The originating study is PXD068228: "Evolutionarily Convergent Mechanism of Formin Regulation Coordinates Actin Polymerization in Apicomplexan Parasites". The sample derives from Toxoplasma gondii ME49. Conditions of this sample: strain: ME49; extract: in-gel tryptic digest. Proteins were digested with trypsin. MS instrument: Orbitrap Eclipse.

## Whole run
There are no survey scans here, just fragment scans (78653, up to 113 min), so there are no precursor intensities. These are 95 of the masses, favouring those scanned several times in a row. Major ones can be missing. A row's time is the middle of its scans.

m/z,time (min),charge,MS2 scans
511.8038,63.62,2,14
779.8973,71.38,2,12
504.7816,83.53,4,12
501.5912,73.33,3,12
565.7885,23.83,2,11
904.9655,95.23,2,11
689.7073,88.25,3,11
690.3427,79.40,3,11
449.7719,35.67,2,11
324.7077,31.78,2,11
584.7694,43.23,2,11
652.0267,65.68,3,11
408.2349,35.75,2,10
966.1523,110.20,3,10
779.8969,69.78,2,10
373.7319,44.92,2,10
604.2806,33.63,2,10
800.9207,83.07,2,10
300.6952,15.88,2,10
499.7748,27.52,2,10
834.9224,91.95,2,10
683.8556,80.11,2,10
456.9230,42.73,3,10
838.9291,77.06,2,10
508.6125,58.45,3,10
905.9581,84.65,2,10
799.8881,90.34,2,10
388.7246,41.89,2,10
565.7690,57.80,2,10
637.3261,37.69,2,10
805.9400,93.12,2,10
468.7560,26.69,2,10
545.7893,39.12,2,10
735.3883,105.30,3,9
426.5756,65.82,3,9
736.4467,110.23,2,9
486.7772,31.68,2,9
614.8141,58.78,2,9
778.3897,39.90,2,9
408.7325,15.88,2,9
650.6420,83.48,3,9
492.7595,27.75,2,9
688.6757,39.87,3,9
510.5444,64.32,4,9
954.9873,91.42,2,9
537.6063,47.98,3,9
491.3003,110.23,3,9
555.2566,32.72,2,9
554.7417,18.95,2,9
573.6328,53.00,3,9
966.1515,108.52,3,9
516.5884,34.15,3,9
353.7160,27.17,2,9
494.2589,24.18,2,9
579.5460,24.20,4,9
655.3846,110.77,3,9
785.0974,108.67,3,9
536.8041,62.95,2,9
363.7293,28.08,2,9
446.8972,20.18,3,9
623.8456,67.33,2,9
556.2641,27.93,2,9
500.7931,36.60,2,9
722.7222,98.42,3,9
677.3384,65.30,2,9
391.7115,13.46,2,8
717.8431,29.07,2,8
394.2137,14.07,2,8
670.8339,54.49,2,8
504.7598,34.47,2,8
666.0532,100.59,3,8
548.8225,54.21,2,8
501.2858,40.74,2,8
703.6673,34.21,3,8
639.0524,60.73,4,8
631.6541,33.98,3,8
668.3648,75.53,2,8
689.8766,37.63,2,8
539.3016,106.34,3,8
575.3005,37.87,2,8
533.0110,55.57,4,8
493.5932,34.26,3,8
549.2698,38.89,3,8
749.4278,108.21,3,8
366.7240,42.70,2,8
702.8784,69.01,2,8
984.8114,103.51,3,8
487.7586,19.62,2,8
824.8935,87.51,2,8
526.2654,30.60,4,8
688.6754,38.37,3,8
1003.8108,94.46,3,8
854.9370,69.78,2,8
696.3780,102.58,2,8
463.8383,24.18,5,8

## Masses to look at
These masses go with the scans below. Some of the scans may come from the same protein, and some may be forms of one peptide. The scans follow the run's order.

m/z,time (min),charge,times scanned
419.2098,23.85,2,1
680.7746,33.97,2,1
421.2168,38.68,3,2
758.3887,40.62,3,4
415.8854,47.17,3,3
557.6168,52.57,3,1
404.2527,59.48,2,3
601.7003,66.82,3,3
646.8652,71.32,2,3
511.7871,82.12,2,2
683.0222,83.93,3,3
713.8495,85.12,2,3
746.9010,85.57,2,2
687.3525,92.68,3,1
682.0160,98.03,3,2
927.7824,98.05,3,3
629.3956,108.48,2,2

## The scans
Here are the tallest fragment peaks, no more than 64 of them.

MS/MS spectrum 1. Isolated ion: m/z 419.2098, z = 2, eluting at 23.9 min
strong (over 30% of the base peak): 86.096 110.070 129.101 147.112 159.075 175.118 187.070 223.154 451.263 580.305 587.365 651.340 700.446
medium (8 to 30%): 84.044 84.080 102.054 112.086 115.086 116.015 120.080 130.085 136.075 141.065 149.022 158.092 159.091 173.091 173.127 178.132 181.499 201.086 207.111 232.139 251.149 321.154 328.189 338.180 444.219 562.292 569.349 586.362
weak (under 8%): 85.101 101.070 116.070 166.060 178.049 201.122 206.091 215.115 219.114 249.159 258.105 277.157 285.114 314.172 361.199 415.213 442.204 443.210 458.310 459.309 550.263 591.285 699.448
Ion assignments:
84.044 → imm. E-H2O
86.096 → imm. L/I
102.054 → imm. E
112.086 → imm. R-NH3
136.075 → imm. Y
158.092 → y1-NH3+
159.075 → a2+
173.091 → int(AE-CO)
175.118 → y1+
187.070 → b2+
201.086 → int(AE)
258.105 → b3+
321.154 → y2-NH3+
338.180 → y2+
451.263 → y3+
562.292 → y4-H2O+
580.305 → y4+
651.340 → y5+
Sequence: DAAELYR, 99%
Source protein: Eukaryotic translation initiation factor 2A (TGME49_258740, A0A125YPB8)

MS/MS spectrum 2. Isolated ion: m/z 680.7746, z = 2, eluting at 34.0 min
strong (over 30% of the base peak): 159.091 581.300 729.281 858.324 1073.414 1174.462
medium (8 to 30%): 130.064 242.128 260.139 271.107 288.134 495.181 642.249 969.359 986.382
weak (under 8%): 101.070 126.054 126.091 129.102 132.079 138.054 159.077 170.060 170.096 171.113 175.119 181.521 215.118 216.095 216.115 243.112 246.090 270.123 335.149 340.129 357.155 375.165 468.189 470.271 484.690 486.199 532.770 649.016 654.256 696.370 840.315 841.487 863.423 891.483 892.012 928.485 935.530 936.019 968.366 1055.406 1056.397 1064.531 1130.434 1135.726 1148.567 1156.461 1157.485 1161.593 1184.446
Ion assignments:
101.070 → imm. Q
159.091 → imm. W
175.119 → y1+
260.139 → a2+
270.123 → b2-H2O+
288.134 → b2+
335.149 → y2+
357.155 → b3-H2O+
375.165 → b3+
484.690 → y7-H2O++
486.199 → b4-NH3+
495.181 → y3+
642.249 → y4+
729.281 → y5+
840.315 → y6-H2O+
858.324 → y6+
968.366 → y7-H2O+
969.359 → y7-NH3+
986.382 → y7+
1055.406 → y8-H2O+
1056.397 → y8-NH3+
1073.414 → y8+
1156.461 → y9-H2O+
1174.462 → y9+
Sequence: WTSQESFC[Carbamidomethyl]C[Carbamidomethyl]R, 99%
Source protein: Eukaryotic translation initiation factor 2A (TGME49_258740, A0A125YPB8)

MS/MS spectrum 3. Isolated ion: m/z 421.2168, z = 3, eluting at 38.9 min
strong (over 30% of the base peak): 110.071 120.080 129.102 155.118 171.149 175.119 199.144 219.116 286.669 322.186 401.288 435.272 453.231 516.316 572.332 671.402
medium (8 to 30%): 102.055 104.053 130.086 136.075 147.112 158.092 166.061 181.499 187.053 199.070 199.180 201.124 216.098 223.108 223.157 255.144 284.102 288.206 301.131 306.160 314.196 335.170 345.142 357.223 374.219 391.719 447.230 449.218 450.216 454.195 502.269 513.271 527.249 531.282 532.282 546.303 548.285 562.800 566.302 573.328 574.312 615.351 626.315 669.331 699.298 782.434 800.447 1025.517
Ion assignments:
102.055 → imm. E
104.053 → imm. M
110.071 → imm. H
120.080 → imm. F
158.092 → y1-NH3+
175.119 → y1+
219.116 → a2+
286.669 → y4++
322.186 → y2+
345.142 → int(TNE)
391.719 → y6-H2O++
435.272 → y3+
527.249 → b5-CH4SO+
572.332 → y4+
626.315 → b6-CH4SO+
671.402 → y5+
782.434 → y6-H2O+
800.447 → y6+
Sequence: M[Oxidation]VTNEVHIFR, 99%
Source protein: Eukaryotic translation initiation factor 2A (TGME49_258740, A0A125YPB8)

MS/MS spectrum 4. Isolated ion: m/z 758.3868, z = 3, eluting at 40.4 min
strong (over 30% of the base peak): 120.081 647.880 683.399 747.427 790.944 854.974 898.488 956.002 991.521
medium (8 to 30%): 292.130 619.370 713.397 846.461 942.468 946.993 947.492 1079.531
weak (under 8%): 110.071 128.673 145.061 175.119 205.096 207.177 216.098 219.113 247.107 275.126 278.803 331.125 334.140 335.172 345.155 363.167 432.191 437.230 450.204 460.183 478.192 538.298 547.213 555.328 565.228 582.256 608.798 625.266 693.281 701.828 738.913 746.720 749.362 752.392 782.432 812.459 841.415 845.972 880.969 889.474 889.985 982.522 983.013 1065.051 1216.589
Ion assignments:
120.081 → imm. F
145.061 → b2+
175.119 → y1+
205.096 → int(GF)
216.098 → int(SQ)
219.113 → int(FA)
292.130 → b3+
331.125 → int(DSQ)
334.140 → int(FAD)
335.172 → a4+
345.155 → b4-H2O+
363.167 → b4+
460.183 → b5-H2O+
478.192 → b5+
538.298 → y5-NH3+
547.213 → b6-H2O+
555.328 → y5+
565.228 → b6+
619.370 → y12++
647.880 → y13++
683.399 → y14++
693.281 → b7+
713.397 → y7+
738.913 → y15-NH3++
747.427 → y15++
752.392 → precursor-H2O+++
782.432 → y16-NH3++
790.944 → y16++
812.459 → y8+
845.972 → y17-H2O++
846.461 → y17-NH3++
854.974 → y17++
889.474 → y18-H2O++
889.985 → y18-NH3++
898.488 → y18++
946.993 → y19-H2O++
947.492 → y19-NH3++
956.002 → y19++
982.522 → y20-H2O++
983.013 → y20-NH3++
991.521 → y20++
1065.051 → y21++
Sequence: SGFADSQSQAGPAK[Trimethyl]SVSAPPVSR, 85%; else something unlisted, 15%
Source protein: Eukaryotic translation initiation factor 2A (TGME49_258740, A0A125YPB8)

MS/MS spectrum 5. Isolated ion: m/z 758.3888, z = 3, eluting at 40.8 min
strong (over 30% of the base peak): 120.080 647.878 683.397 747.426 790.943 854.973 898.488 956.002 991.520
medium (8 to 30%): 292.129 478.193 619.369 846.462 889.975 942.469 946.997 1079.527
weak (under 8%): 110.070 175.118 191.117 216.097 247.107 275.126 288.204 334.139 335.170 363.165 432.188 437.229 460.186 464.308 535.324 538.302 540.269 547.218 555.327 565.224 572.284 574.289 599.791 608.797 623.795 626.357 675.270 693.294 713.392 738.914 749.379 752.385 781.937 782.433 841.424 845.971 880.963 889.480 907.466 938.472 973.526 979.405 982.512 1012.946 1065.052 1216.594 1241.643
The same precursor as scan 4 and at about the same time. The peaks in common include scan 4's y14++, y15++, y16++, y17++, y18++, y19++, y20++ and y21++.
Ion assignments:
120.080 → imm. F
175.118 → y1+
216.097 → int(SQ)
292.129 → b3+
334.139 → int(FAD)
335.170 → a4+
363.165 → b4+
460.186 → b5-H2O+
478.193 → b5+
535.324 → y10++
538.302 → y5-NH3+
547.218 → b6-H2O+
555.327 → y5+
565.224 → b6+
619.369 → y12++
626.357 → y6+
647.878 → y13++
675.270 → b7-H2O+
683.397 → y14++
693.294 → b7+
713.392 → y7+
738.914 → y15-NH3++
747.426 → y15++
752.385 → precursor-H2O+++
781.937 → y16-H2O++
782.433 → y16-NH3++
790.943 → y16++
845.971 → y17-H2O++
846.462 → y17-NH3++
854.973 → y17++
889.480 → y18-H2O++
889.975 → y18-NH3++
898.488 → y18++
946.997 → y19-H2O++
956.002 → y19++
979.405 → b10+
982.512 → y20-H2O++
991.520 → y20++
1065.052 → y21++
Sequence: SGFADSQSQAGPAK[Trimethyl]SVSAPPVSR, 85%; else something unlisted, 15%
Source protein: Eukaryotic translation initiation factor 2A (TGME49_258740, A0A125YPB8)

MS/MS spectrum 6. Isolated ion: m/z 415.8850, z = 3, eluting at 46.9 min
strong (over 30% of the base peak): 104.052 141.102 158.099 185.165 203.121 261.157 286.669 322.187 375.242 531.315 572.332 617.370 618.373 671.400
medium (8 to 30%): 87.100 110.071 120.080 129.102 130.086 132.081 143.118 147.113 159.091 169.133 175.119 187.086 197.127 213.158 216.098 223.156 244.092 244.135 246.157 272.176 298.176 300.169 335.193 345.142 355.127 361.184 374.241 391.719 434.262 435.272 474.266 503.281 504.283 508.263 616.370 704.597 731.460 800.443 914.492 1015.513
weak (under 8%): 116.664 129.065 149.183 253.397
Relative to scan 3, this peptide measures about 16.00 Da lighter. The peaks in common include that scan's y1+, y2+, y3+, y4+, y4++, y5+ and y6+.
Ion assignments:
104.052 → imm. M
110.071 → imm. H
120.080 → imm. F
175.119 → y1+
203.121 → a2+
286.669 → y4++
322.187 → y2+
345.142 → int(TNE)
391.719 → y6-H2O++
435.272 → y3+
572.332 → y4+
671.400 → y5+
800.443 → y6+
914.492 → y7+
Sequence: MVTNEVHIFR, 99%
Source protein: Eukaryotic translation initiation factor 2A (TGME49_258740, A0A125YPB8)

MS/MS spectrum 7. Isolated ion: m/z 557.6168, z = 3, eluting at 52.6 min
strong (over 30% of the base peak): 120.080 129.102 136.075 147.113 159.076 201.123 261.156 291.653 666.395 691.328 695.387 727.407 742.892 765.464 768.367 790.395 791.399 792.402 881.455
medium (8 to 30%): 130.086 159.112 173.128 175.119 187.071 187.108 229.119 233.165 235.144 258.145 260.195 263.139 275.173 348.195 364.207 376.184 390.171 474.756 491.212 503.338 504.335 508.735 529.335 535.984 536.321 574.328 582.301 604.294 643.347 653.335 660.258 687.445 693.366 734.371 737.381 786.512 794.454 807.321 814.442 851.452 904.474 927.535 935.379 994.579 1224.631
Ion assignments:
129.102 → y1-H2O+
130.086 → y1-NH3+
147.113 → y1+
159.076 → a2+
187.071 → b2+
261.156 → y2+
376.184 → y3+
491.212 → y4+
582.301 → b11-NH3++
604.294 → y5+
653.335 → b6+
691.328 → y6+
695.387 → int(PNRVDI)
734.371 → y13-NH3++
742.892 → y13++
768.367 → b7+
790.395 → y7+
881.455 → b8+
Sequence: DAPNRVDIVSLDDNK, 99%
Source protein: Eukaryotic translation initiation factor 2A (TGME49_258740, A0A125YPB8)

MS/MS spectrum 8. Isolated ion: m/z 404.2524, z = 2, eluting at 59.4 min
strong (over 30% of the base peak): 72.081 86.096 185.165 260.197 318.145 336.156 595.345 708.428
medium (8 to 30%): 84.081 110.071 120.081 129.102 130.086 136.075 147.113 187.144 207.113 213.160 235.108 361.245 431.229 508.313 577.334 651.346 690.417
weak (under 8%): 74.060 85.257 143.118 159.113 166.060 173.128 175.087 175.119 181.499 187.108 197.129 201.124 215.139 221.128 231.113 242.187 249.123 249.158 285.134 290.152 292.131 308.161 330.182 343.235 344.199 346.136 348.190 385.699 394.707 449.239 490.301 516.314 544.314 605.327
Ion assignments:
72.081 → imm. V
74.060 → imm. T
84.081 → imm. K-NH3
86.096 → imm. L/I
120.081 → imm. F
129.102 → y1-H2O+
130.086 → y1-NH3+
147.113 → y1+
173.128 → int(LS-CO)
185.165 → a2+
187.144 → int(TL-CO)
197.129 → int(TL-H2O)
201.124 → int(LS)
207.113 → int(SF-CO)
213.160 → b2+
215.139 → int(TL)
221.128 → int(FT-CO)
231.113 → int(FT-H2O)
235.108 → int(SF)
242.187 → y2-H2O+
249.123 → int(FT)
260.197 → y2+
318.145 → int(SFT-H2O)
330.182 → int(LSF-H2O)
336.156 → int(SFT)
343.235 → y3-H2O+
348.190 → int(LSF)
361.245 → y3+
449.239 → int(LSFT)
490.301 → y4-H2O+
508.313 → y4+
577.334 → y5-H2O+
595.345 → y5+
690.417 → y6-H2O+
708.428 → y6+
Sequence: VLSFTLK, 99%
Source protein: Eukaryotic translation initiation factor 2A (TGME49_258740, A0A125YPB8)

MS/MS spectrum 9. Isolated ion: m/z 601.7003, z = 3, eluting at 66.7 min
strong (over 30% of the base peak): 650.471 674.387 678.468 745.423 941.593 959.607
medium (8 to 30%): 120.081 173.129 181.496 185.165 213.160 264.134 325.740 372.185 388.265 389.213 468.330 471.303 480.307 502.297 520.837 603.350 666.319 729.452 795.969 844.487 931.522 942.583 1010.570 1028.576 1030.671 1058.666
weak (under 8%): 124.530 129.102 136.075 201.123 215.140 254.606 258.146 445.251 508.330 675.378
Ion assignments:
129.102 → y1-H2O+
185.165 → a2+
213.160 → b2+
215.140 → int(TL)
258.146 → y2-NH3+
372.185 → y3-NH3+
388.265 → b7++
389.213 → y3+
468.330 → b4+
471.303 → b9-H2O++
480.307 → b9++
502.297 → y4+
520.837 → b10-H2O++
603.350 → y5+
650.471 → a6+
674.387 → y6+
678.468 → b6+
745.423 → y7+
795.969 → y15++
844.487 → y8+
931.522 → y9+
941.593 → b9-H2O+
942.583 → b9-NH3+
959.607 → b9+
1010.570 → y10-H2O+
1028.576 → y10+
1058.666 → b10+
Sequence: VLVRPLPPSVAATLNQK, 99%
Source protein: Eukaryotic translation initiation factor 2A (TGME49_258740, A0A125YPB8)

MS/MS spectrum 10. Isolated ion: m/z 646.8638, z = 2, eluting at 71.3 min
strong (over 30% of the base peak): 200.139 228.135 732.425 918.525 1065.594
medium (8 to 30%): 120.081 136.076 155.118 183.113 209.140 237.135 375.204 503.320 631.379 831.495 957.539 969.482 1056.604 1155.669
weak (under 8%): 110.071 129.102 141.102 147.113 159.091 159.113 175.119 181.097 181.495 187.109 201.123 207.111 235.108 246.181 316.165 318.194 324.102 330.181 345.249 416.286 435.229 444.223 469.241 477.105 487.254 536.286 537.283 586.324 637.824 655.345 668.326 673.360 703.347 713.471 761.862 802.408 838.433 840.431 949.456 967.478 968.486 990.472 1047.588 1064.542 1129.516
Ion assignments:
120.081 → imm. F
129.102 → y1-H2O+
147.113 → y1+
159.113 → int(SV-CO)
183.113 → int(VT-H2O)
187.109 → int(SV)
200.139 → a2+
201.123 → int(VT)
207.111 → int(FS-CO)
228.135 → b2+
235.108 → int(FS)
246.181 → y2+
345.249 → y3+
375.204 → b3+
416.286 → y4+
444.223 → b4-H2O+
503.320 → y5+
631.379 → y7+
732.425 → y8+
831.495 → y9+
918.525 → y10+
1047.588 → y11-H2O+
1065.594 → y11+
Sequence: NIFSVTGASAVVK, 99%
Source protein: Eukaryotic translation initiation factor 2A (TGME49_258740, A0A125YPB8)

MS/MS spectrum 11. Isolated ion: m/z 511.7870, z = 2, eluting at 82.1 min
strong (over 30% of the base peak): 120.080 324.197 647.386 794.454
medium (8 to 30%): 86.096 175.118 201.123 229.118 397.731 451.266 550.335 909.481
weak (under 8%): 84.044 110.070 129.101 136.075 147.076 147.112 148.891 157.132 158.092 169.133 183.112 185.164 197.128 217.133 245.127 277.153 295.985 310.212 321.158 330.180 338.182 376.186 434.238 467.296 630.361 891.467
Ion assignments:
86.096 → imm. L/I
120.080 → imm. F
136.075 → imm. Y
158.092 → y1-NH3+
169.133 → int(PV-CO)
175.118 → y1+
197.128 → int(PV)
201.123 → a2+
217.133 → int(FP-CO)
229.118 → b2+
245.127 → int(FP)
277.153 → int(LY)
310.212 → int(PVL)
321.158 → y2-NH3+
324.197 → y5++
338.182 → y2+
376.186 → b3+
397.731 → y6++
434.238 → y3-NH3+
451.266 → y3+
550.335 → y4+
630.361 → y5-NH3+
647.386 → y5+
794.454 → y6+
891.467 → y7-H2O+
909.481 → y7+
Sequence: LDFPVLYR, 99%
Source protein: Eukaryotic translation initiation factor 2A (TGME49_258740, A0A125YPB8)

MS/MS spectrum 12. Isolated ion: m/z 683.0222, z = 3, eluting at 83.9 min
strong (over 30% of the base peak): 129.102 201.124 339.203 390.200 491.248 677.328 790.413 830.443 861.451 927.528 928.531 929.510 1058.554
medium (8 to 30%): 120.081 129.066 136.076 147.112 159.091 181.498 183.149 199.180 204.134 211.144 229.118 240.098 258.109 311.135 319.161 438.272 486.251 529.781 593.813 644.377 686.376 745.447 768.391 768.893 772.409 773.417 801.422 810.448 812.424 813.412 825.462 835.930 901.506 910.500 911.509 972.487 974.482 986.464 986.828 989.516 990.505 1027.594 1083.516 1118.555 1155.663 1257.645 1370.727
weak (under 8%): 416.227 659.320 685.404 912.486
Ion assignments:
120.081 → imm. F
129.102 → y1-H2O+
147.112 → y1+
159.091 → imm. W
201.124 → int(VE-CO)
204.134 → y2+
229.118 → int(VE)
240.098 → int(EQ-H2O)
258.109 → int(EQ)
319.161 → y3+
390.200 → y4+
486.251 → y9-H2O++
491.248 → y5+
529.781 → b10++
593.813 → b11++
644.377 → b6+
659.320 → y6-H2O+
677.328 → y6+
772.409 → y7-H2O+
773.417 → b7+
790.413 → y7+
812.424 → b8-H2O+
813.412 → b8-NH3+
830.443 → b8+
861.451 → y8+
911.509 → b9-H2O+
912.486 → b9-NH3+
929.510 → b9+
972.487 → y9-NH3+
989.516 → y9+
1058.554 → b10+
1118.555 → y10+
1257.645 → b12+
1370.727 → b13+
Sequence: KPVATFEGVEQALWTADGK, 99%
Source protein: Eukaryotic translation initiation factor 2A (TGME49_258740, A0A125YPB8)

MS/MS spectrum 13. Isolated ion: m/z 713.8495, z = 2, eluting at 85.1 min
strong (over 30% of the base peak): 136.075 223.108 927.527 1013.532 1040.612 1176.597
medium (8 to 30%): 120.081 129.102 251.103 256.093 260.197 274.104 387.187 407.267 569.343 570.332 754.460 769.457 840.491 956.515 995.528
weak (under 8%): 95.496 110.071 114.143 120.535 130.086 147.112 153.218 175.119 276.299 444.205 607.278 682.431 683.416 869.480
Ion assignments:
120.081 → imm. F
129.102 → y1-H2O+
130.086 → y1-NH3+
136.075 → imm. Y
147.112 → y1+
223.108 → a2+
251.103 → b2+
260.197 → y2+
407.267 → y3+
570.332 → y4+
683.416 → y5+
754.460 → y6+
869.480 → y7+
956.515 → y8+
995.528 → y9-H2O+
1013.532 → y9+
1176.597 → y10+
Sequence: SYYGSDALYFLK, 99%
Source protein: Eukaryotic translation initiation factor 2A (TGME49_258740, A0A125YPB8)
Likely co-fragmented peptide: DSALLSASLPLSPR [z=2] - y1+ 175.119, b3+ 274.104, b4+ 387.187, y5+ 569.343, y6+ 682.431, y7+ 769.457, y8+ 840.491, y9+ 927.527, y10+ 1040.612

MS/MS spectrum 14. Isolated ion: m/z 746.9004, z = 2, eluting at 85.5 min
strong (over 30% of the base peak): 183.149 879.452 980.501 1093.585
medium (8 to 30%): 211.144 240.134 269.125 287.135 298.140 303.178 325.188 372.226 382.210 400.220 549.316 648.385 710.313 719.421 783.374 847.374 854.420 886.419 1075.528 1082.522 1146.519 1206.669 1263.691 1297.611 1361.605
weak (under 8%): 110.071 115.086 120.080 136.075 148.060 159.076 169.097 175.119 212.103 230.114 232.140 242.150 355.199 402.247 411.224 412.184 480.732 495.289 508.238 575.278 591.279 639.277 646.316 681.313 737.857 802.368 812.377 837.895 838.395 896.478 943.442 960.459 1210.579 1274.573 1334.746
Ion assignments:
120.080 → imm. F
159.076 → b2+
175.119 → y1+
212.103 → b3-H2O+
230.114 → b3+
232.140 → y2+
242.150 → int(AGL)
269.125 → b4-H2O+
287.135 → b4+
303.178 → y3+
372.226 → a5+
382.210 → b5-H2O+
400.220 → b5+
402.247 → y4+
495.289 → b6-H2O+
549.316 → y5+
648.385 → y6+
719.421 → y7+
879.452 → y8+
980.501 → y9+
1093.585 → y10+
1206.669 → y11+
1263.691 → y12+
Sequence: SAAGLLTC[Carbamidomethyl]AVFVAGR, 99%
Source protein: Eukaryotic translation initiation factor 2A (TGME49_258740, A0A125YPB8)
Likely co-fragmented peptide: AAPINPAELSQADIHAMWM[Oxidation]R [z=3] - b3+ 240.134, y3+ 508.238, y4+ 639.277, y5+ 710.313, y6+ 847.374, y7+ 960.459, y9+ 1146.519, y10+ 1274.573, y11+ 1361.605

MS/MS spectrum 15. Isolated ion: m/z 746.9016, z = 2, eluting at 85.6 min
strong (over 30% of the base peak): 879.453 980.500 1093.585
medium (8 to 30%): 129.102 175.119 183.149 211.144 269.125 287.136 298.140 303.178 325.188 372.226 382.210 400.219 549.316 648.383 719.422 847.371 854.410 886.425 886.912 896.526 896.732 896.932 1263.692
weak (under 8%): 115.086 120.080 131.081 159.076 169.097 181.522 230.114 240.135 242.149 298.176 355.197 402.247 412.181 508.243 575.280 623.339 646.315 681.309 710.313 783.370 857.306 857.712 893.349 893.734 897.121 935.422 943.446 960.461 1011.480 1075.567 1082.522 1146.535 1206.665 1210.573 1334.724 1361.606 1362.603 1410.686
Same precursor as scan 14 and at about the same time. The peaks in common include that scan's y5+, y6+, y7+, y8+, y9+, y10+, y11+ and y12+.
Ion assignments:
120.080 → imm. F
131.081 → a2+
159.076 → b2+
175.119 → y1+
230.114 → b3+
242.149 → int(AGL)
269.125 → b4-H2O+
287.136 → b4+
303.178 → y3+
372.226 → a5+
382.210 → b5-H2O+
400.219 → b5+
402.247 → y4+
549.316 → y5+
623.339 → y12-H2O++
648.383 → y6+
719.422 → y7+
879.453 → y8+
980.500 → y9+
1075.567 → y10-H2O+
1093.585 → y10+
1206.665 → y11+
1263.692 → y12+
1334.724 → y13+
Sequence: SAAGLLTC[Carbamidomethyl]AVFVAGR, 99%
Source protein: Eukaryotic translation initiation factor 2A (TGME49_258740, A0A125YPB8)
Likely co-fragmented peptide: AAPINPAELSQADIHAMWM[Oxidation]R [z=3] - b3+ 240.135, y5+ 710.313, y6+ 847.371, y7+ 960.461, y11+ 1361.606

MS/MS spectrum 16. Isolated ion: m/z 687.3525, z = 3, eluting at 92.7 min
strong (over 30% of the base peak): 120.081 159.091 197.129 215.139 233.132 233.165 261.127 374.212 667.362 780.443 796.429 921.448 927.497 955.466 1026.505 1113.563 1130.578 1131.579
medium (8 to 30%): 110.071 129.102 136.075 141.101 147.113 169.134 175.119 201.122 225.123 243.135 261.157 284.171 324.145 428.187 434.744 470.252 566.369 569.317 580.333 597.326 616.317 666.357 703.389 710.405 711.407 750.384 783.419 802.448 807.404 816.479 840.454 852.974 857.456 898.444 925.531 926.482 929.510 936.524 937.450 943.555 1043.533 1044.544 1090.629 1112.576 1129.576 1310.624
Ion assignments:
110.071 → imm. H
120.081 → imm. F
129.102 → y1-H2O+
147.113 → y1+
159.091 → imm. W
197.129 → b2-CH4SO+
233.132 → a2+
261.127 → b2+
284.171 → y2+
374.212 → b3+
470.252 → y3+
569.317 → y4+
750.384 → b7+
783.419 → y6+
807.404 → b8+
857.456 → b9-CH4SO+
898.444 → y7+
921.448 → b9+
937.450 → y8-H2O+
955.466 → y8+
1026.505 → y9+
Sequence: M[Oxidation]LLTAGFGNLAGDVDVWHK, 90%
Source protein: Eukaryotic translation initiation factor 2A (TGME49_258740, A0A125YPB8)

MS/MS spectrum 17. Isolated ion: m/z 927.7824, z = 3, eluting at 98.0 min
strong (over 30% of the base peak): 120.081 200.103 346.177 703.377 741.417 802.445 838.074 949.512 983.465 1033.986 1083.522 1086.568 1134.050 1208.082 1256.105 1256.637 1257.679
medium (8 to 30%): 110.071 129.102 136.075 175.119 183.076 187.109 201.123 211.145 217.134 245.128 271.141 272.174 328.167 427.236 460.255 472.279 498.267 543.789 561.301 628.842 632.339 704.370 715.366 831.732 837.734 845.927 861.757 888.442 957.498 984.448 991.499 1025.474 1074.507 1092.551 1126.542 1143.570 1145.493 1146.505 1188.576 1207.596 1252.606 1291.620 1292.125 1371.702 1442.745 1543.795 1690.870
Ion assignments:
110.071 → imm. H
120.081 → imm. F
175.119 → y1+
183.076 → b2-NH3+
200.103 → b2+
201.123 → int(TV)
217.134 → int(PF-CO)
245.128 → int(PF)
271.141 → b3+
272.174 → y2+
328.167 → int(PFT-H2O)
346.177 → int(PFT)
460.255 → y4+
543.789 → y10++
561.301 → y5+
628.842 → y12++
632.339 → y6+
703.377 → y7+
802.445 → y8+
837.734 → y23+++
838.074 → y23+++ isotope
845.927 → y16++
949.512 → y9+
983.465 → y18++
1025.474 → y19-NH3++
1033.986 → y19++
1074.507 → y20-H2O++
1083.522 → y20++
1086.568 → y10+
1134.050 → y21++
1207.596 → y22++
1256.105 → y23++
1291.620 → y24++
1292.125 → y24++ isotope
1371.702 → y13+
1442.745 → y14+
1543.795 → y15+
1690.870 → y16+
Sequence: AQAPFTVTC[Carbamidomethyl]DFTADGLHFVAATTSPR, 99%
Source protein: Eukaryotic translation initiation factor 2A (TGME49_258740, A0A125YPB8)

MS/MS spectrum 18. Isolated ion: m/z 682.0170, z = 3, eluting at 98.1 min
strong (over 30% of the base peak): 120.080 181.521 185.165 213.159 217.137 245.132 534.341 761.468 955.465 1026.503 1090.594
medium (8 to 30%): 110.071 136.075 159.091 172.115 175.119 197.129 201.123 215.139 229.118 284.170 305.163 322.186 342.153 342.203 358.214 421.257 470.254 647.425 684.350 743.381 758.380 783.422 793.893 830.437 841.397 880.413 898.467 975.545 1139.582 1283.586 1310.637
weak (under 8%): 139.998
Against scan 16, this peptide measures about 16.01 Da lighter. Recurring here: that scan's y2+, y3+, y6+, y8+ and y9+. Shifted by that mass: that scan's b3+ to 358.214.
Ion assignments:
110.071 → imm. H
120.080 → imm. F
159.091 → imm. W
197.129 → int(LT-H2O)
215.139 → int(LT)
217.137 → a2+
245.132 → b2+
284.170 → y2+
358.214 → b3+
470.254 → y3+
684.350 → y5+
783.422 → y6+
955.465 → y8+
1026.503 → y9+
1139.582 → y10+
1310.637 → y12+
Sequence: MLLTAGFGNLAGDVDVWHK, 99%
Source protein: Eukaryotic translation initiation factor 2A (TGME49_258740, A0A125YPB8)

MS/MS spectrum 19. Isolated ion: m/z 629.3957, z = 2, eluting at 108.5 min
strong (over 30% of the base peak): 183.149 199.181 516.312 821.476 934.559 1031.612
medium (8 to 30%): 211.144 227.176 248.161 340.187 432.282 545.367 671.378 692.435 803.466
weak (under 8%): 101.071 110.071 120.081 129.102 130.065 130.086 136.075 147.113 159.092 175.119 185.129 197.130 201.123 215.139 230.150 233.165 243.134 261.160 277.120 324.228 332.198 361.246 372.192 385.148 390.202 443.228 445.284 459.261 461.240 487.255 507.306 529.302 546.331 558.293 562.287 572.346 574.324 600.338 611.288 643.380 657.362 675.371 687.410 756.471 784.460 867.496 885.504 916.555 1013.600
Ion assignments:
120.081 → imm. F
129.102 → y1-H2O+
130.086 → y1-NH3+
147.113 → y1+
183.149 → int(LP-CO)
185.129 → int(LA)
197.130 → int(LT-H2O)
199.181 → a2+
211.144 → int(LP)
215.139 → int(LT)
227.176 → b2+
230.150 → y2-H2O+
233.165 → int(FL-CO)
243.134 → int(IE)
248.161 → y2+
261.160 → int(FL)
277.120 → int(EF)
324.228 → b3+
332.198 → int(FLA)
340.187 → int(PIE)
361.246 → y3+
372.192 → int(IEF-H2O)
390.202 → int(IEF)
432.282 → y4+
445.284 → int(FLAL)
461.240 → int(EFLA)
487.255 → int(PIEF)
507.306 → y9-H2O++
516.312 → y9++
545.367 → y5+
600.338 → int(PIEFL)
671.378 → int(PIEFLA)
692.435 → y6+
803.466 → y7-H2O+
821.476 → y7+
916.555 → y8-H2O+
934.559 → y8+
1013.600 → y9-H2O+
1031.612 → y9+
Sequence: LLPIEFLALTK, 99%
Source protein: Eukaryotic translation initiation factor 2A (TGME49_258740, A0A125YPB8)

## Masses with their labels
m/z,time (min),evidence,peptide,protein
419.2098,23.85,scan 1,DAAELYR,Eukaryotic translation initiation factor 2A (A0A125YPB8)
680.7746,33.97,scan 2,WTSQESFC[Carbamidomethyl]C[Carbamidomethyl]R,Eukaryotic translation initiation factor 2A (A0A125YPB8)
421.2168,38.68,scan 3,M[Oxidation]VTNEVHIFR,Eukaryotic translation initiation factor 2A (A0A125YPB8)
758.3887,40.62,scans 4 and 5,SGFADSQSQAGPAK[Trimethyl]SVSAPPVSR,Eukaryotic translation initiation factor 2A (A0A125YPB8)
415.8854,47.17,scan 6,MVTNEVHIFR,Eukaryotic translation initiation factor 2A (A0A125YPB8)
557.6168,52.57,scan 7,DAPNRVDIVSLDDNK,Eukaryotic translation initiation factor 2A (A0A125YPB8)
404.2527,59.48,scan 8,VLSFTLK,Eukaryotic translation initiation factor 2A (A0A125YPB8)
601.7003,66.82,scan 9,VLVRPLPPSVAATLNQK,Eukaryotic translation initiation factor 2A (A0A125YPB8)
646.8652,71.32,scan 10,NIFSVTGASAVVK,Eukaryotic translation initiation factor 2A (A0A125YPB8)
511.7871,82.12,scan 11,LDFPVLYR,Eukaryotic translation initiation factor 2A (A0A125YPB8)
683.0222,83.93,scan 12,KPVATFEGVEQALWTADGK,Eukaryotic translation initiation factor 2A (A0A125YPB8)
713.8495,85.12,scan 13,SYYGSDALYFLK,Eukaryotic translation initiation factor 2A (A0A125YPB8)
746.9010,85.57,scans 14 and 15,SAAGLLTC[Carbamidomethyl]AVFVAGR,Eukaryotic translation initiation factor 2A (A0A125YPB8)
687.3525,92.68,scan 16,M[Oxidation]LLTAGFGNLAGDVDVWHK,Eukaryotic translation initiation factor 2A (A0A125YPB8)
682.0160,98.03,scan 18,MLLTAGFGNLAGDVDVWHK,Eukaryotic translation initiation factor 2A (A0A125YPB8)
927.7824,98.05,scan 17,AQAPFTVTC[Carbamidomethyl]DFTADGLHFVAATTSPR,Eukaryotic translation initiation factor 2A (A0A125YPB8)
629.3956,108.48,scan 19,LLPIEFLALTK,Eukaryotic translation initiation factor 2A (A0A125YPB8)

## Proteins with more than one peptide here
- Scans 1, 2, 3, 4, 5, 6, 7, 8, 9, 10, 11, 12, 13, 14, 15, 16, 17, 18 and 19: 15 peptides of Eukaryotic translation initiation factor 2A (TGME49_258740, A0A125YPB8). These scans cover residues 22-39, 51-69, 77-104, 139-145, 157-176, 223-237, 290-301, 373-391, 400-425, 445-469 and 500-522 of its 594 residues.